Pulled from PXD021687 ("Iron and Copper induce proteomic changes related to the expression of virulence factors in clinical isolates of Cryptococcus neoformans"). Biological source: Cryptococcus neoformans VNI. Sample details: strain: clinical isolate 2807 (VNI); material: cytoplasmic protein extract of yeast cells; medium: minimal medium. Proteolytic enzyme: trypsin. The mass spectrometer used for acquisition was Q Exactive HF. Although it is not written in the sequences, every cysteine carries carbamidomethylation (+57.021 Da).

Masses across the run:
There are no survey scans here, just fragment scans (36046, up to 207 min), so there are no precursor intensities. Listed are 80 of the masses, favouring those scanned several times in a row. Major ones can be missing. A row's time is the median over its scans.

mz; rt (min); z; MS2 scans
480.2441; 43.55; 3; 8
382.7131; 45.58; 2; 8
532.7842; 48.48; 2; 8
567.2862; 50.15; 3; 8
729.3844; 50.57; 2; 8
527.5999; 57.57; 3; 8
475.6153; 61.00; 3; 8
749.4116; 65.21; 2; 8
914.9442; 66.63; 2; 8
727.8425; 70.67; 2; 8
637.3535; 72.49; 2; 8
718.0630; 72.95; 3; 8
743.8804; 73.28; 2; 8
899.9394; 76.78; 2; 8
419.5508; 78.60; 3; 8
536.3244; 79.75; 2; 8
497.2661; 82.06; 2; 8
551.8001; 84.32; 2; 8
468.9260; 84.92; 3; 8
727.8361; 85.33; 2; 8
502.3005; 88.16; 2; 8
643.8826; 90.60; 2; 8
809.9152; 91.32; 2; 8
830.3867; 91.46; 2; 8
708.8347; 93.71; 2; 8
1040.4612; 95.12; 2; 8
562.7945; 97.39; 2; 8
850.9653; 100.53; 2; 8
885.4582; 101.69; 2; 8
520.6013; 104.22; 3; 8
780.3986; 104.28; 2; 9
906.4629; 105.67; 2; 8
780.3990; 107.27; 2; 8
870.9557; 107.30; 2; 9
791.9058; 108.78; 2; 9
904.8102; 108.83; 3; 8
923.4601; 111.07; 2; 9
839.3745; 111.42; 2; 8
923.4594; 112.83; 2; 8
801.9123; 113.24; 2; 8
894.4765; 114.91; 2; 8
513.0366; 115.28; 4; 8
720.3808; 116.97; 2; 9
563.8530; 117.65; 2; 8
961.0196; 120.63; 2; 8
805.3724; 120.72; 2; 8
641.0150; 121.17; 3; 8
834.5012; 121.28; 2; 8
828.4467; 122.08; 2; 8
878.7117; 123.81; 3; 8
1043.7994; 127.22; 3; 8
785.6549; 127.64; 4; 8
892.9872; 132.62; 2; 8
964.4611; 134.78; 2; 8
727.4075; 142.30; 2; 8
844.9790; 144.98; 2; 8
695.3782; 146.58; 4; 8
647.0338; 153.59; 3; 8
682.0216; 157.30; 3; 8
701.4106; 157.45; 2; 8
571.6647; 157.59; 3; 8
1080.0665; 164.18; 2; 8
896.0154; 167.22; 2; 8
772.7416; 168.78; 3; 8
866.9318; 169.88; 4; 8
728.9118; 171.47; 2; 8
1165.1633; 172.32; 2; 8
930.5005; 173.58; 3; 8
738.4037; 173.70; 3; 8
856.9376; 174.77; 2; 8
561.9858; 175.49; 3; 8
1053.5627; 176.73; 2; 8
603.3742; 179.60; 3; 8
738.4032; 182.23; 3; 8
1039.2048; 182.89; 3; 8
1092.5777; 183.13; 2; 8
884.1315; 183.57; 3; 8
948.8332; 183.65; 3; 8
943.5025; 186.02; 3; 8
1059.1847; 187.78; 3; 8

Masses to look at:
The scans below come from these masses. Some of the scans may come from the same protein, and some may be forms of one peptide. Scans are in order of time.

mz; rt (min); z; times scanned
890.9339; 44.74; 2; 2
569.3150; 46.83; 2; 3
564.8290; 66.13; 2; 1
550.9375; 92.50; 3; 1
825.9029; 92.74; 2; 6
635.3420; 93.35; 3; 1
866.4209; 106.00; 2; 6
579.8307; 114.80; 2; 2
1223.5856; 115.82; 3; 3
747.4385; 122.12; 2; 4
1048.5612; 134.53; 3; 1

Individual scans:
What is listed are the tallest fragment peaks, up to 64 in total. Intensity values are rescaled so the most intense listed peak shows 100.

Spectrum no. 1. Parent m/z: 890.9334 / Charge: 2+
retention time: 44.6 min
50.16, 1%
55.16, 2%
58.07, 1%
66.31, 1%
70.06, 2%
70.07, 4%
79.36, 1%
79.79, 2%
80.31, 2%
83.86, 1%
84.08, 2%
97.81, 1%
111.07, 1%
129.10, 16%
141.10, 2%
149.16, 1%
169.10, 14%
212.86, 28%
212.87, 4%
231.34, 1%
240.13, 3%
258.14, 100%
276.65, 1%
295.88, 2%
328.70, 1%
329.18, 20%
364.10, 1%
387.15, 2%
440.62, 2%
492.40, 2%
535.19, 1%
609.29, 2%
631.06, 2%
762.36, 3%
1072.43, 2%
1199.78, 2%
Possible sequences: no confident match

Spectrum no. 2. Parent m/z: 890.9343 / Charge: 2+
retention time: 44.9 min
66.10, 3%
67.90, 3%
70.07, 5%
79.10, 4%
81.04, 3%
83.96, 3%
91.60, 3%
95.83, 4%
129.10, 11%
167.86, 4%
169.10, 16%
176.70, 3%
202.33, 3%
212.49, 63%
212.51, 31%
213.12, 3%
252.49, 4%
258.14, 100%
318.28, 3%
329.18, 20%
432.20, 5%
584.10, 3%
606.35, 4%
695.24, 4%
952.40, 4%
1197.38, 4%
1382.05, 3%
Possible sequences: no reliable match

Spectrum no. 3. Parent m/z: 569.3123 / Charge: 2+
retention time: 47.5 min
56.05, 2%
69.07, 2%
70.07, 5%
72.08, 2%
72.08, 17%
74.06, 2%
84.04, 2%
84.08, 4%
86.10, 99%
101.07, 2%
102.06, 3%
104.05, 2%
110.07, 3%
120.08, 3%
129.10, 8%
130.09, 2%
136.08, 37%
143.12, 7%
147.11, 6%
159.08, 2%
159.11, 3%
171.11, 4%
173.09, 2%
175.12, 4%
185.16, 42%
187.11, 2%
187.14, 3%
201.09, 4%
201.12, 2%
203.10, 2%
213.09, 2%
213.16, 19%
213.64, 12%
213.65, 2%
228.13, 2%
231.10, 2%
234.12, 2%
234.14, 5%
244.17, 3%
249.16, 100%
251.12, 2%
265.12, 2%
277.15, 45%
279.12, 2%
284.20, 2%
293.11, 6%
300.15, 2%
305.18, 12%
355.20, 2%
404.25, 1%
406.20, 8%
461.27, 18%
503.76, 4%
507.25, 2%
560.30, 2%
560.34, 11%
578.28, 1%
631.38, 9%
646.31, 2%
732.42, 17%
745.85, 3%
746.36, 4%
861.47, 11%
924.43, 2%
Possible sequences: {"LYETAVGVASK": "99%"}
From: Uncharacterized protein (CNAG_03677, J9VFP1)
Marked peaks: 147.11 (y1 +K); 234.14 (y2 +S); 305.18 (y3 +A); 404.25 (y4 +V); 461.27 (y5 +G); 560.34 (y6 +V); 631.38 (y7 +A); 732.42 (y8 +T); 861.47 (y9 +E); 277.15 (b2 +LY); 406.20 (b3 +E); 507.25 (b4 +T); 578.28 (b5 +A); 129.10 (y1-H2O); 130.09 (y1-NH3); 503.76 (y10-H2O²⁺); 249.16 (a2); 560.30 (precursor-H2O²⁺); 143.12 (internal AV-CO); 159.08 (internal AS); 171.11 (internal AV); 173.09 (internal TA); 203.10 (internal ET-CO); 213.09 (internal ET-H2O); 228.13 (internal AVG); 231.10 (internal ET); 265.12 (internal YE-CO); 293.11 (internal YE); 72.08 (immonium V); 74.06 (immonium T); 84.04 (immonium E-H2O); 84.08 (immonium K-NH3); 86.10 (immonium L/I); 102.06 (immonium E); 136.08 (immonium Y)

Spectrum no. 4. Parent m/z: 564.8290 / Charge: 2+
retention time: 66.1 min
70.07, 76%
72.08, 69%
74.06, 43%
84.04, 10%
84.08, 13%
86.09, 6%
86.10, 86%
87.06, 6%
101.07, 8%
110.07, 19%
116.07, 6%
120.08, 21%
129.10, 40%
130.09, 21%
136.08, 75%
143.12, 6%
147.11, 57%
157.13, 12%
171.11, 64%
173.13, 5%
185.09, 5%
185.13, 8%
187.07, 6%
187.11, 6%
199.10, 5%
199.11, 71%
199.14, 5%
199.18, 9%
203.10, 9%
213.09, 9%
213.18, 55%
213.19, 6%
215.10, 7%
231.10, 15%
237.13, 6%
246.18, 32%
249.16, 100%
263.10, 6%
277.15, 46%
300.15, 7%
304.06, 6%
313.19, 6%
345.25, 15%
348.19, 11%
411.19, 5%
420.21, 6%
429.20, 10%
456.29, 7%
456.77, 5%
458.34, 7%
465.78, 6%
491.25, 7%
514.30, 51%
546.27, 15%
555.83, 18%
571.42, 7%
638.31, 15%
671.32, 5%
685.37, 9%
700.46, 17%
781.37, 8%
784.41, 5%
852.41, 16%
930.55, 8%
Possible sequences: {"TPTEELIVVK": "99%"}
From: Uncharacterized protein (CNAG_03677, J9VFP1)
Marked peaks: 147.11 (y1 +K); 246.18 (y2 +V); 345.25 (y3 +V); 458.34 (y4 +I); 571.42 (y5 +L); 700.46 (y6 +E); 930.55 (y8 +TE); 465.78 (y8²⁺); 514.30 (y9²⁺ +P); 199.11 (b2 +TP); 300.15 (b3 +T); 429.20 (b4 +E); 671.32 (b6 +EL); 784.41 (b7 +I); 129.10 (y1-H2O); 130.09 (y1-NH3); 456.77 (y8-H2O²⁺); 411.19 (b4-H2O); 74.06 (a1); 171.11 (a2); 555.83 (precursor-H2O²⁺); 199.14 (internal VV); 203.10 (internal TE-CO); 213.09 (internal TE-H2O); 231.10 (internal TE); 70.07 (immonium P); 72.08 (immonium V); 84.04 (immonium E-H2O); 84.08 (immonium K-NH3); 86.10 (immonium L/I)

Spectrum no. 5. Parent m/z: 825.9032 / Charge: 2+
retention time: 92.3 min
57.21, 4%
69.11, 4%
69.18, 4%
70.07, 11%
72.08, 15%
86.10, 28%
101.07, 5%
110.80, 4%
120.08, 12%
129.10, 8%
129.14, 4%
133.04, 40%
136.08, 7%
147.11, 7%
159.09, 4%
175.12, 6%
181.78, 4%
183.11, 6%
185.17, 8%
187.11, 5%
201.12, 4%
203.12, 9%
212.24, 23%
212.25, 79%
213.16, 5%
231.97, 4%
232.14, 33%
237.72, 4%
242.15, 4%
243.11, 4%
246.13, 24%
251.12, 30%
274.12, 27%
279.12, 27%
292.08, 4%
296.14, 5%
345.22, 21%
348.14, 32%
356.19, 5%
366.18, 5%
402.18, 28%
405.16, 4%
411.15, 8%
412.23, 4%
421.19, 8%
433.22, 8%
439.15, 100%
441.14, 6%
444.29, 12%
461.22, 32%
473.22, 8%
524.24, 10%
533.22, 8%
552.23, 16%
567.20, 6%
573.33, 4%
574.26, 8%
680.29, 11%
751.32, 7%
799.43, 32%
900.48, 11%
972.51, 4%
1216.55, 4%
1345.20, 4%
Possible sequences: {"FMCIQATPEEVIGR": "99%"}
From: Profilin (CNAG_00584, J9VJD3)
Marked peaks: 175.12 (y1 +R); 232.14 (y2 +G); 345.22 (y3 +I); 444.29 (y4 +V); 573.33 (y5 +E); 799.43 (y7 +PE); 900.48 (y8 +T); 279.12 (b2 +FM); 439.15 (b3 +C); 552.23 (b4 +I); 680.29 (b5 +Q); 751.32 (b6 +A); 251.12 (a2); 411.15 (a3); 524.24 (a4); 185.17 (internal VI-CO); 213.16 (internal VI); 242.15 (internal IQ); 246.13 (internal CI-CO); 274.12 (internal CI); 292.08 (internal MC); 402.18 (internal CIQ); 405.16 (internal MCI); 473.22 (internal CIQA); 533.22 (internal MCIQ); 70.07 (immonium P); 72.08 (immonium V); 86.10 (immonium L/I); 101.07 (immonium Q); 120.08 (immonium F); 133.04 (immonium C(cam))

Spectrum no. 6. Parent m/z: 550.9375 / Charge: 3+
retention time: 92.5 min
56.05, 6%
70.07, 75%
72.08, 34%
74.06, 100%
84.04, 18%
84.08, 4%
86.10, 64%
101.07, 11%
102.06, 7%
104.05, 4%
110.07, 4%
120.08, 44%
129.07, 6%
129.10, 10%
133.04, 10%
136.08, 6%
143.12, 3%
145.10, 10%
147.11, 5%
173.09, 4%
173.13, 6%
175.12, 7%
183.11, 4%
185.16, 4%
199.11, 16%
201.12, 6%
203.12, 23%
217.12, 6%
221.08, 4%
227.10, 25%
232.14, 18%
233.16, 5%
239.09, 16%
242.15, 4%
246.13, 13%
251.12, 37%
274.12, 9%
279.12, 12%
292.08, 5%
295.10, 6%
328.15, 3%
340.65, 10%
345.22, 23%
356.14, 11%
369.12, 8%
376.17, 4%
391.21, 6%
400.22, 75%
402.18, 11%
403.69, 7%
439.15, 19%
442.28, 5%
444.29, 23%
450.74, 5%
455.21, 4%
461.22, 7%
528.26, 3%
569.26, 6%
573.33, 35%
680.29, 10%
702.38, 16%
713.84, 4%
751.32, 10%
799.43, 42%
Same neutral mass as scan 5, in a different charge state and at about the same time. The peaks in common include scan 5's b5, b6, y1, y2, y3, y4, y5 and y7.
Possible sequences: {"FMCIQATPEEVIGR": "99%"}
From: Profilin (CNAG_00584, J9VJD3)
Marked peaks: 175.12 (y1 +R); 232.14 (y2 +G); 345.22 (y3 +I); 444.29 (y4 +V); 573.33 (y5 +E); 702.38 (y6 +E); 799.43 (y7 +P); 400.22 (y7²⁺); 450.74 (y8²⁺ +T); 279.12 (b2 +FM); 439.15 (b3 +C); 680.29 (b5 +IQ); 751.32 (b6 +A); 391.21 (y7-H2O²⁺); 251.12 (a2); 145.10 (internal AT-CO); 173.09 (internal AT); 199.11 (internal TP); 227.10 (internal PE); 242.15 (internal IQ); 246.13 (internal CI-CO); 274.12 (internal CI); 292.08 (internal MC); 328.15 (internal TPE); 356.14 (internal PEE); 402.18 (internal CIQ); 455.21 (internal PEEV); 70.07 (immonium P); 72.08 (immonium V); 74.06 (immonium T); 84.04 (immonium E-H2O); 86.10 (immonium L/I); 101.07 (immonium Q); 102.06 (immonium E); 104.05 (immonium M); 120.08 (immonium F); 133.04 (immonium C(cam))

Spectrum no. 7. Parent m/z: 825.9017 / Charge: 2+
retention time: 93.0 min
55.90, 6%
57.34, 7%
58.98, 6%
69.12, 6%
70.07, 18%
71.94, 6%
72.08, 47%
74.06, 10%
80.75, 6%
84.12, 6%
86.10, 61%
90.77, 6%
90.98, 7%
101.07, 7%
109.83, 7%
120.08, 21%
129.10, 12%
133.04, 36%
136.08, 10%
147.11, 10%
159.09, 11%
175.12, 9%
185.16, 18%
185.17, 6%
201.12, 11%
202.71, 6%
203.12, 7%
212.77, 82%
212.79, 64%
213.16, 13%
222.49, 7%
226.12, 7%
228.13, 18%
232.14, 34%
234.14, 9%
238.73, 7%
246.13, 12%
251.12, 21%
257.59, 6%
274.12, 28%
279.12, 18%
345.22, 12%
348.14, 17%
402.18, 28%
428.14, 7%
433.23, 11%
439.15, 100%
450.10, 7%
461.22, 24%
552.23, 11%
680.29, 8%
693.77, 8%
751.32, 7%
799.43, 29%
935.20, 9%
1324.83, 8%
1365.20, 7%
Same neutral mass as scan 6, at another charge. The peaks in common include scan 6's b2, b3, b5, b6, y1, y2, y3 and y7.
Possible sequences: {"FMCIQATPEEVIGR": "99%"}
From: Profilin (CNAG_00584, J9VJD3)
Marked peaks: 175.12 (y1 +R); 232.14 (y2 +G); 345.22 (y3 +I); 799.43 (y7); 279.12 (b2 +FM); 439.15 (b3 +C); 552.23 (b4 +I); 680.29 (b5 +Q); 751.32 (b6 +A); 251.12 (a2); 185.16 (internal VI-CO); 213.16 (internal VI); 246.13 (internal CI-CO); 274.12 (internal CI); 402.18 (internal CIQ); 70.07 (immonium P); 72.08 (immonium V); 74.06 (immonium T); 86.10 (immonium L/I); 101.07 (immonium Q); 120.08 (immonium F); 133.04 (immonium C(cam))

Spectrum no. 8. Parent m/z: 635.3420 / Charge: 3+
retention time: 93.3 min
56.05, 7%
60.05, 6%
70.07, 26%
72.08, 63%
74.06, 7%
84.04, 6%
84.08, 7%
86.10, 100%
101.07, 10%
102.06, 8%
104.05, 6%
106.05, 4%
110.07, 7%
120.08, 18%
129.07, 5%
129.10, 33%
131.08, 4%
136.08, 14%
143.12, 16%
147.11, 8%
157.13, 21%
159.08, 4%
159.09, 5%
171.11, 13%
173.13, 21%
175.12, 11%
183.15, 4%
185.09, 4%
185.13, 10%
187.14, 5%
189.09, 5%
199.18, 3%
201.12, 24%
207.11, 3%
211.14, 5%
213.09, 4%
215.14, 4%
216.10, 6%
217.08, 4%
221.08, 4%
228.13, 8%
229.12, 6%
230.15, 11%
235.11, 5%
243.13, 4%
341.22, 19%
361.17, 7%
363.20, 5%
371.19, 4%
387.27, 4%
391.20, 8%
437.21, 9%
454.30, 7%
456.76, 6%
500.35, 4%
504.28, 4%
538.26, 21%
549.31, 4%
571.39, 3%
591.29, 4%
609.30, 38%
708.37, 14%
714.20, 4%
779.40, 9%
Possible sequences: {"TKPLLESADGLAVATFDR": "90%"}
From: Uncharacterized protein (CNAG_03677, J9VFP1)
Marked peaks: 175.12 (y1 +R); 437.21 (y3 +FD); 538.26 (y4 +T); 609.30 (y5 +A); 708.37 (y6 +V); 779.40 (y7 +A); 230.15 (b2 +TK); 591.29 (y5-H2O); 74.06 (a1); 131.08 (internal SA-CO); 143.12 (internal GL-CO); 157.13 (internal LA-CO); 159.08 (internal SA); 171.11 (internal GL); 183.15 (internal PL-CO); 185.13 (internal LA); 189.09 (internal ES-CO); 211.14 (internal PL); 215.14 (internal LE-CO); 217.08 (internal ES); 243.13 (internal LE); 341.22 (internal GLAV); 60.05 (immonium S); 70.07 (immonium P); 72.08 (immonium V); 84.04 (immonium E-H2O); 84.08 (immonium K-NH3); 86.10 (immonium L/I); 102.06 (immonium E); 120.08 (immonium F)

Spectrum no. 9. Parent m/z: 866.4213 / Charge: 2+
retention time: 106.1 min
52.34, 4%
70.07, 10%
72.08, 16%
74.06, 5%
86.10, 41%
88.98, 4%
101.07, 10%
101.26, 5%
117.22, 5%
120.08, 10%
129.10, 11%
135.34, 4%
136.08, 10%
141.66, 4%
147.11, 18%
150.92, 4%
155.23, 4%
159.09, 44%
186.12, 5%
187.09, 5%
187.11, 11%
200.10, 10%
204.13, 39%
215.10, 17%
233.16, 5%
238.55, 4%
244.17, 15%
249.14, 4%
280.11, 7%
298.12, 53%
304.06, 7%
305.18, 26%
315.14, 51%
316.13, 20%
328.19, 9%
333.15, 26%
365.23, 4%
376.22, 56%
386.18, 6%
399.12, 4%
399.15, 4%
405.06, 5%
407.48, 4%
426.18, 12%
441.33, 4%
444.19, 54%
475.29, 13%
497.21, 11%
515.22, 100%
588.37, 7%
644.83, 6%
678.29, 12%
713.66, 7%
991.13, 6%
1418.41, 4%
Possible sequences: {"[+42.0106]-SWQAYVDDHLVATGK": "99%"}
From: Profilin (CNAG_00584, J9VJD3)
Marked peaks: 147.11 (y1 +K); 204.13 (y2 +G); 305.18 (y3 +T); 376.22 (y4 +A); 475.29 (y5 +V); 588.37 (y6 +L); 644.83 (y12²⁺); 316.13 (b2 +[+42.0106]-SW); 444.19 (b3 +Q); 515.22 (b4 +A); 678.29 (b5 +Y); 129.10 (y1-H2O); 186.12 (y2-H2O); 187.11 (y2-NH3); 298.12 (b2-H2O); 426.18 (b3-H2O); 497.21 (b4-H2O); 200.10 (internal QA); 215.10 (internal VD); 315.14 (internal WQ); 386.18 (internal WQA); 72.08 (immonium V); 74.06 (immonium T); 86.10 (immonium L/I); 101.07 (immonium Q); 136.08 (immonium Y); 159.09 (immonium W)

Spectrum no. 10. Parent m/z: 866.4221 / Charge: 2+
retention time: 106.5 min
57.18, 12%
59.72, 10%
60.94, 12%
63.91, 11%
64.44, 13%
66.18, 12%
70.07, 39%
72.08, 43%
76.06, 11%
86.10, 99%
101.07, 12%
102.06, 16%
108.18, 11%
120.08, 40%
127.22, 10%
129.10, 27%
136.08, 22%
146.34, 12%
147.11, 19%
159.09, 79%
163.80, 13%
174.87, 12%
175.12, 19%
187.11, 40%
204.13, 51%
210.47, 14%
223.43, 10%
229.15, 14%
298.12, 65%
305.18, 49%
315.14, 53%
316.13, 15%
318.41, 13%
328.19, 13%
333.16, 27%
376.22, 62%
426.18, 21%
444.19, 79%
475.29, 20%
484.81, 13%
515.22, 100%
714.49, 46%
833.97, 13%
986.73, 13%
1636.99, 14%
The same precursor as scan 9 and at about the same time. Shared peaks include scan 9's b2, b3, b4, y1, y2, y3, y4 and y5.
Possible sequences: {"[+42.0106]-SWQAYVDDHLVATGK": "99%"}
From: Profilin (CNAG_00584, J9VJD3)
Marked peaks: 147.11 (y1 +K); 204.13 (y2 +G); 305.18 (y3 +T); 376.22 (y4 +A); 475.29 (y5 +V); 316.13 (b2 +[+42.0106]-SW); 444.19 (b3 +Q); 515.22 (b4 +A); 129.10 (y1-H2O); 187.11 (y2-NH3); 298.12 (b2-H2O); 426.18 (b3-H2O); 102.06 (a1); 315.14 (internal WQ); 72.08 (immonium V); 86.10 (immonium L/I); 101.07 (immonium Q); 136.08 (immonium Y); 159.09 (immonium W)

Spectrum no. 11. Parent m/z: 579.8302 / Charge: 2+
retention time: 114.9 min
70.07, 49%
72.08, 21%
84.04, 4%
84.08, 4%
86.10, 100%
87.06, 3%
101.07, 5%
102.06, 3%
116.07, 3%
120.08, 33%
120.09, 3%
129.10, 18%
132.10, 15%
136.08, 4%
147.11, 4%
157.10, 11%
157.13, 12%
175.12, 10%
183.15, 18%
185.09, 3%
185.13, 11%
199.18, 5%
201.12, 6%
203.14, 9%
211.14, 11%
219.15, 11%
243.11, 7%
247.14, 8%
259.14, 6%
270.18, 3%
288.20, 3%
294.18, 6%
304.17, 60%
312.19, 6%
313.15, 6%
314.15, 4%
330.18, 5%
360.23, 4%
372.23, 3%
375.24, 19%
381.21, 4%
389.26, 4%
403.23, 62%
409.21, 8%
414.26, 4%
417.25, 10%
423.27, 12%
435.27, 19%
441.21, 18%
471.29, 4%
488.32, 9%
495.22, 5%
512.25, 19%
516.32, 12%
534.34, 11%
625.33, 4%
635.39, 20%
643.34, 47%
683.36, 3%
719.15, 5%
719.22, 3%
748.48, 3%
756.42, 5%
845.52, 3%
Possible sequences: {"GVFVIPTNQAI": "99%"}
From: Profilin (CNAG_00584, J9VJD3)
Marked peaks: 132.10 (y1 +I); 203.14 (y2 +A); 643.34 (y6); 756.42 (y7 +I); 157.10 (b2 +GV); 304.17 (b3 +F); 403.23 (b4 +V); 516.32 (b5 +I); 185.13 (y2-H2O); 625.33 (y6-H2O); 129.10 (a2); 375.24 (a4); 488.32 (a5); 183.15 (internal IP-CO); 211.14 (internal IP); 219.15 (internal VF-CO); 243.11 (internal NQ); 247.14 (internal VF); 294.18 (internal IPT-H2O); 312.19 (internal IPT); 313.15 (internal PTN); 314.15 (internal NQA); 360.23 (internal FVI); 441.21 (internal PTNQ); 512.25 (internal PTNQA); 70.07 (immonium P); 72.08 (immonium V); 84.04 (immonium Q-NH3); 86.10 (immonium L/I); 87.06 (immonium N); 101.07 (immonium Q); 120.08 (immonium F)

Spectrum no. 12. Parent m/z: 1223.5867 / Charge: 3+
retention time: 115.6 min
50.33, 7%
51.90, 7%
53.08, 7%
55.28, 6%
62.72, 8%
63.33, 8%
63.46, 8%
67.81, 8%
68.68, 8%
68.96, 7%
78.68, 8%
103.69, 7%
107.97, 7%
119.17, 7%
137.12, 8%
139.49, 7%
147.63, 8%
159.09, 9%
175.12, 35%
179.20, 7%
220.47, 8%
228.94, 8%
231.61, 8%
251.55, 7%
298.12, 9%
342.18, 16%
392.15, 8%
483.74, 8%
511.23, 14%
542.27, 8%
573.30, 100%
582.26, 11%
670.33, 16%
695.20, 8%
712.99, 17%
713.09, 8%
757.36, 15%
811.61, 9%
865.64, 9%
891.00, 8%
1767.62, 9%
Possible sequences: {"QGGVWAASPGYNLSQQEQNAITQTYFQQPDSVR": "60%"}
From: Profilin (CNAG_00584, J9VJD3), if the peptide is right
Marked peaks: 175.12 (y1 +R); 573.30 (y5); 342.18 (b4); 670.33 (b7 +WAA); 757.36 (b8 +S); 511.23 (b5-NH3); 582.26 (b6-NH3); 159.09 (immonium W)

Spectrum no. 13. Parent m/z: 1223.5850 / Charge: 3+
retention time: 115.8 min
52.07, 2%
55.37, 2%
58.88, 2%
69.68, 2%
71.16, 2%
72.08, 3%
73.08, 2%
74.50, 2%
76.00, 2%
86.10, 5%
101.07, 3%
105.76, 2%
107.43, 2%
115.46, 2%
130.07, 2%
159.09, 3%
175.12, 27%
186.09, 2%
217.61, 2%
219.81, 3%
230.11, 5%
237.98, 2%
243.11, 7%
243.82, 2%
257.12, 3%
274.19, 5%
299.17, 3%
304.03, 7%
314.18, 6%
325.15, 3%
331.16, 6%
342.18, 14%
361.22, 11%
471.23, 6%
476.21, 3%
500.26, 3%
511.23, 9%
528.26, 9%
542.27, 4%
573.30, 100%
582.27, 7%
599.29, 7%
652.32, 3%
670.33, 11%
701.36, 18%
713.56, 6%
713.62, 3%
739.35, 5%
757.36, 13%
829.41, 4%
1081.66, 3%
Possible sequences: {"QGGVWAASPGYNLSQQEQNAITQTYFQQPDSVR": "90%"}
From: Profilin (CNAG_00584, J9VJD3)
Marked peaks: 175.12 (y1 +R); 274.19 (y2 +V); 361.22 (y3 +S); 573.30 (y5 +PD); 701.36 (y6 +Q); 829.41 (y7 +Q); 186.09 (b2 +QG); 243.11 (b3 +G); 342.18 (b4 +V); 528.26 (b5 +W); 599.29 (b6 +A); 670.33 (b7 +A); 757.36 (b8 +S); 230.11 (y4-NH3²⁺); 325.15 (b4-NH3); 511.23 (b5-NH3); 582.27 (b6-NH3); 652.32 (b7-H2O); 739.35 (b8-H2O); 101.07 (a1); 314.18 (a4); 500.26 (a5); 257.12 (internal QQ); 299.17 (internal NAI); 331.16 (internal TQT); 72.08 (immonium V); 86.10 (immonium L/I); 159.09 (immonium W)

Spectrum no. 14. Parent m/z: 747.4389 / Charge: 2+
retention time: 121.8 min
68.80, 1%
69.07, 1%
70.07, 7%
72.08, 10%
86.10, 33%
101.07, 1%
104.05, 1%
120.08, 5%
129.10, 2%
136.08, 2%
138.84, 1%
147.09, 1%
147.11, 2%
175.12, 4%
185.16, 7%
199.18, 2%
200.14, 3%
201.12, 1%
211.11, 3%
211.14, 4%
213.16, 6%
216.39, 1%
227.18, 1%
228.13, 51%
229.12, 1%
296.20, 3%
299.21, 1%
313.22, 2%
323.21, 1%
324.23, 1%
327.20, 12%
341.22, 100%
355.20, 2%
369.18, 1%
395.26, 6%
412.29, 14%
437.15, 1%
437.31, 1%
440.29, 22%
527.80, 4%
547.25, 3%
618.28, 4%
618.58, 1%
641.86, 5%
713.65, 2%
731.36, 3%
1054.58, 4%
Possible sequences: {"INLVPLLLAEQDR": "99%"}
From: NADH dehydrogenase [ubiquinone] 1 alpha subcomplex subunit 13 (CNAG_04378, J9VWW0)
Marked peaks: 175.12 (y1 +R); 547.25 (y4 +EQD); 618.28 (y5 +A); 731.36 (y6 +L); 1054.58 (y9 +PLL); 527.80 (y9²⁺); 228.13 (b2 +IN); 341.22 (b3 +L); 440.29 (b4 +V); 211.11 (b2-NH3); 323.21 (b3-H2O); 200.14 (a2); 313.22 (a3); 412.29 (a4); 185.16 (internal LV-CO); 199.18 (internal LL-CO); 211.14 (internal PL); 213.16 (internal LV); 227.18 (internal LL); 324.23 (internal PLL); 327.20 (internal NLV); 437.31 (internal PLLL); 70.07 (immonium P); 72.08 (immonium V); 86.10 (immonium L/I); 101.07 (immonium Q)

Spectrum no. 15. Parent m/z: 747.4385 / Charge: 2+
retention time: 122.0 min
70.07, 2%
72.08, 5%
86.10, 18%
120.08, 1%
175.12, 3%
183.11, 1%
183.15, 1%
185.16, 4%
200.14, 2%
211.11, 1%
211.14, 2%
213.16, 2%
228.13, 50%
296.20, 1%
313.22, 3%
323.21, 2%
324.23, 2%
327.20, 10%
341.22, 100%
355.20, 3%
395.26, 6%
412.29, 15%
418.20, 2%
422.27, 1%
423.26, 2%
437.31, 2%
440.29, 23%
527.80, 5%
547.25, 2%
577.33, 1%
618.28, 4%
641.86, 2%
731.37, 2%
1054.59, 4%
Same precursor as scan 14 and at about the same time. Shared peaks include that scan's b3, b4, y1, y4, y5, y6, y9 and y9²⁺.
Possible sequences: {"INLVPLLLAEQDR": "99%"}
From: NADH dehydrogenase [ubiquinone] 1 alpha subcomplex subunit 13 (CNAG_04378, J9VWW0)
Marked peaks: 175.12 (y1 +R); 418.20 (y3 +QD); 547.25 (y4 +E); 618.28 (y5 +A); 731.37 (y6 +L); 1054.59 (y9 +PLL); 527.80 (y9²⁺); 577.33 (y10²⁺ +V); 228.13 (b2 +IN); 341.22 (b3 +L); 440.29 (b4 +V); 211.11 (b2-NH3); 323.21 (b3-H2O); 422.27 (b4-H2O); 423.26 (b4-NH3); 200.14 (a2); 313.22 (a3); 412.29 (a4); 183.15 (internal PL-CO); 185.16 (internal LV-CO); 211.14 (internal PL); 213.16 (internal LV); 324.23 (internal PLL); 327.20 (internal NLV); 437.31 (internal PLLL); 70.07 (immonium P); 72.08 (immonium V); 86.10 (immonium L/I)

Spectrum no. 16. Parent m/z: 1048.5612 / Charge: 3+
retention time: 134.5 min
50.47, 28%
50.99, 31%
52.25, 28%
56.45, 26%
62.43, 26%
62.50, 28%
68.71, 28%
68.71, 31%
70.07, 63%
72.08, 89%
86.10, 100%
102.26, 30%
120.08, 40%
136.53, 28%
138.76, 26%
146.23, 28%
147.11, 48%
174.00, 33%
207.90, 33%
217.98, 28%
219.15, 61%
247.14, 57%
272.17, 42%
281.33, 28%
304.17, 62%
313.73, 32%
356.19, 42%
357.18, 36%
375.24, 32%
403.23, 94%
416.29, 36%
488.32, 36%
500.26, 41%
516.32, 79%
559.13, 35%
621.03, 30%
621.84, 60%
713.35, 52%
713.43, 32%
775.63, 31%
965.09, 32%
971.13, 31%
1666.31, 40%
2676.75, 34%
Against scan 11, this peptide measures about 1985.02 Da heavier. Recurring here: scan 11's b3, b4 and b5.
Possible sequences: {"GVFVIPTNQAILVAEYDAPTSAGEANVVVAK": "60%"}
From: Profilin (CNAG_00584, J9VJD3), if the peptide is right
Marked peaks: 147.11 (y1 +K); 416.29 (y4 +VVA); 621.84 (y13²⁺); 304.17 (b3 +GVF); 403.23 (b4 +V); 516.32 (b5 +I); 375.24 (a4); 488.32 (a5); 357.18 (internal APTS); 70.07 (immonium P); 72.08 (immonium V); 86.10 (immonium L/I); 120.08 (immonium F)

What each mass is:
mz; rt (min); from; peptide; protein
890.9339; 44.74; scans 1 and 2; unknown; -
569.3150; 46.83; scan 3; LYETAVGVASK; Uncharacterized protein (J9VFP1)
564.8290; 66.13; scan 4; TPTEELIVVK; Uncharacterized protein (J9VFP1)
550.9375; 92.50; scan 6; FMCIQATPEEVIGR; Profilin (J9VJD3)
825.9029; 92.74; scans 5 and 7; FMCIQATPEEVIGR; Profilin (J9VJD3)
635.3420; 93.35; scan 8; TKPLLESADGLAVATFDR; Uncharacterized protein (J9VFP1)
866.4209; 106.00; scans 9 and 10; [+42.0106]-SWQAYVDDHLVATGK; Profilin (J9VJD3)
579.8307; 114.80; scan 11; GVFVIPTNQAI; Profilin (J9VJD3)
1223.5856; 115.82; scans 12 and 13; QGGVWAASPGYNLSQQEQNAITQTYFQQPDSVR; Profilin (J9VJD3)
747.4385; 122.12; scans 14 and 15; INLVPLLLAEQDR; NADH dehydrogenase [ubiquinone] 1 alpha subcomplex subunit 13 (J9VWW0)
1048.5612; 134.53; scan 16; GVFVIPTNQAILVAEYDAPTSAGEANVVVAK (uncertain); Profilin (J9VJD3), if the peptide is right

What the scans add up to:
- Scans 3, 4 and 8: 3 peptides of Uncharacterized protein (CNAG_03677, J9VFP1). These scans cover residues 46-56, 68-85 and 96-105 of its 253 residues.
- Scans 5, 6, 7, 9, 10, 11 and 13: 4 peptides of Profilin (CNAG_00584, J9VJD3). These scans cover residues 2-16, 26-58, 69-82 and 87-97 of its 127 residues. Scans 12 and 16 may belong here too.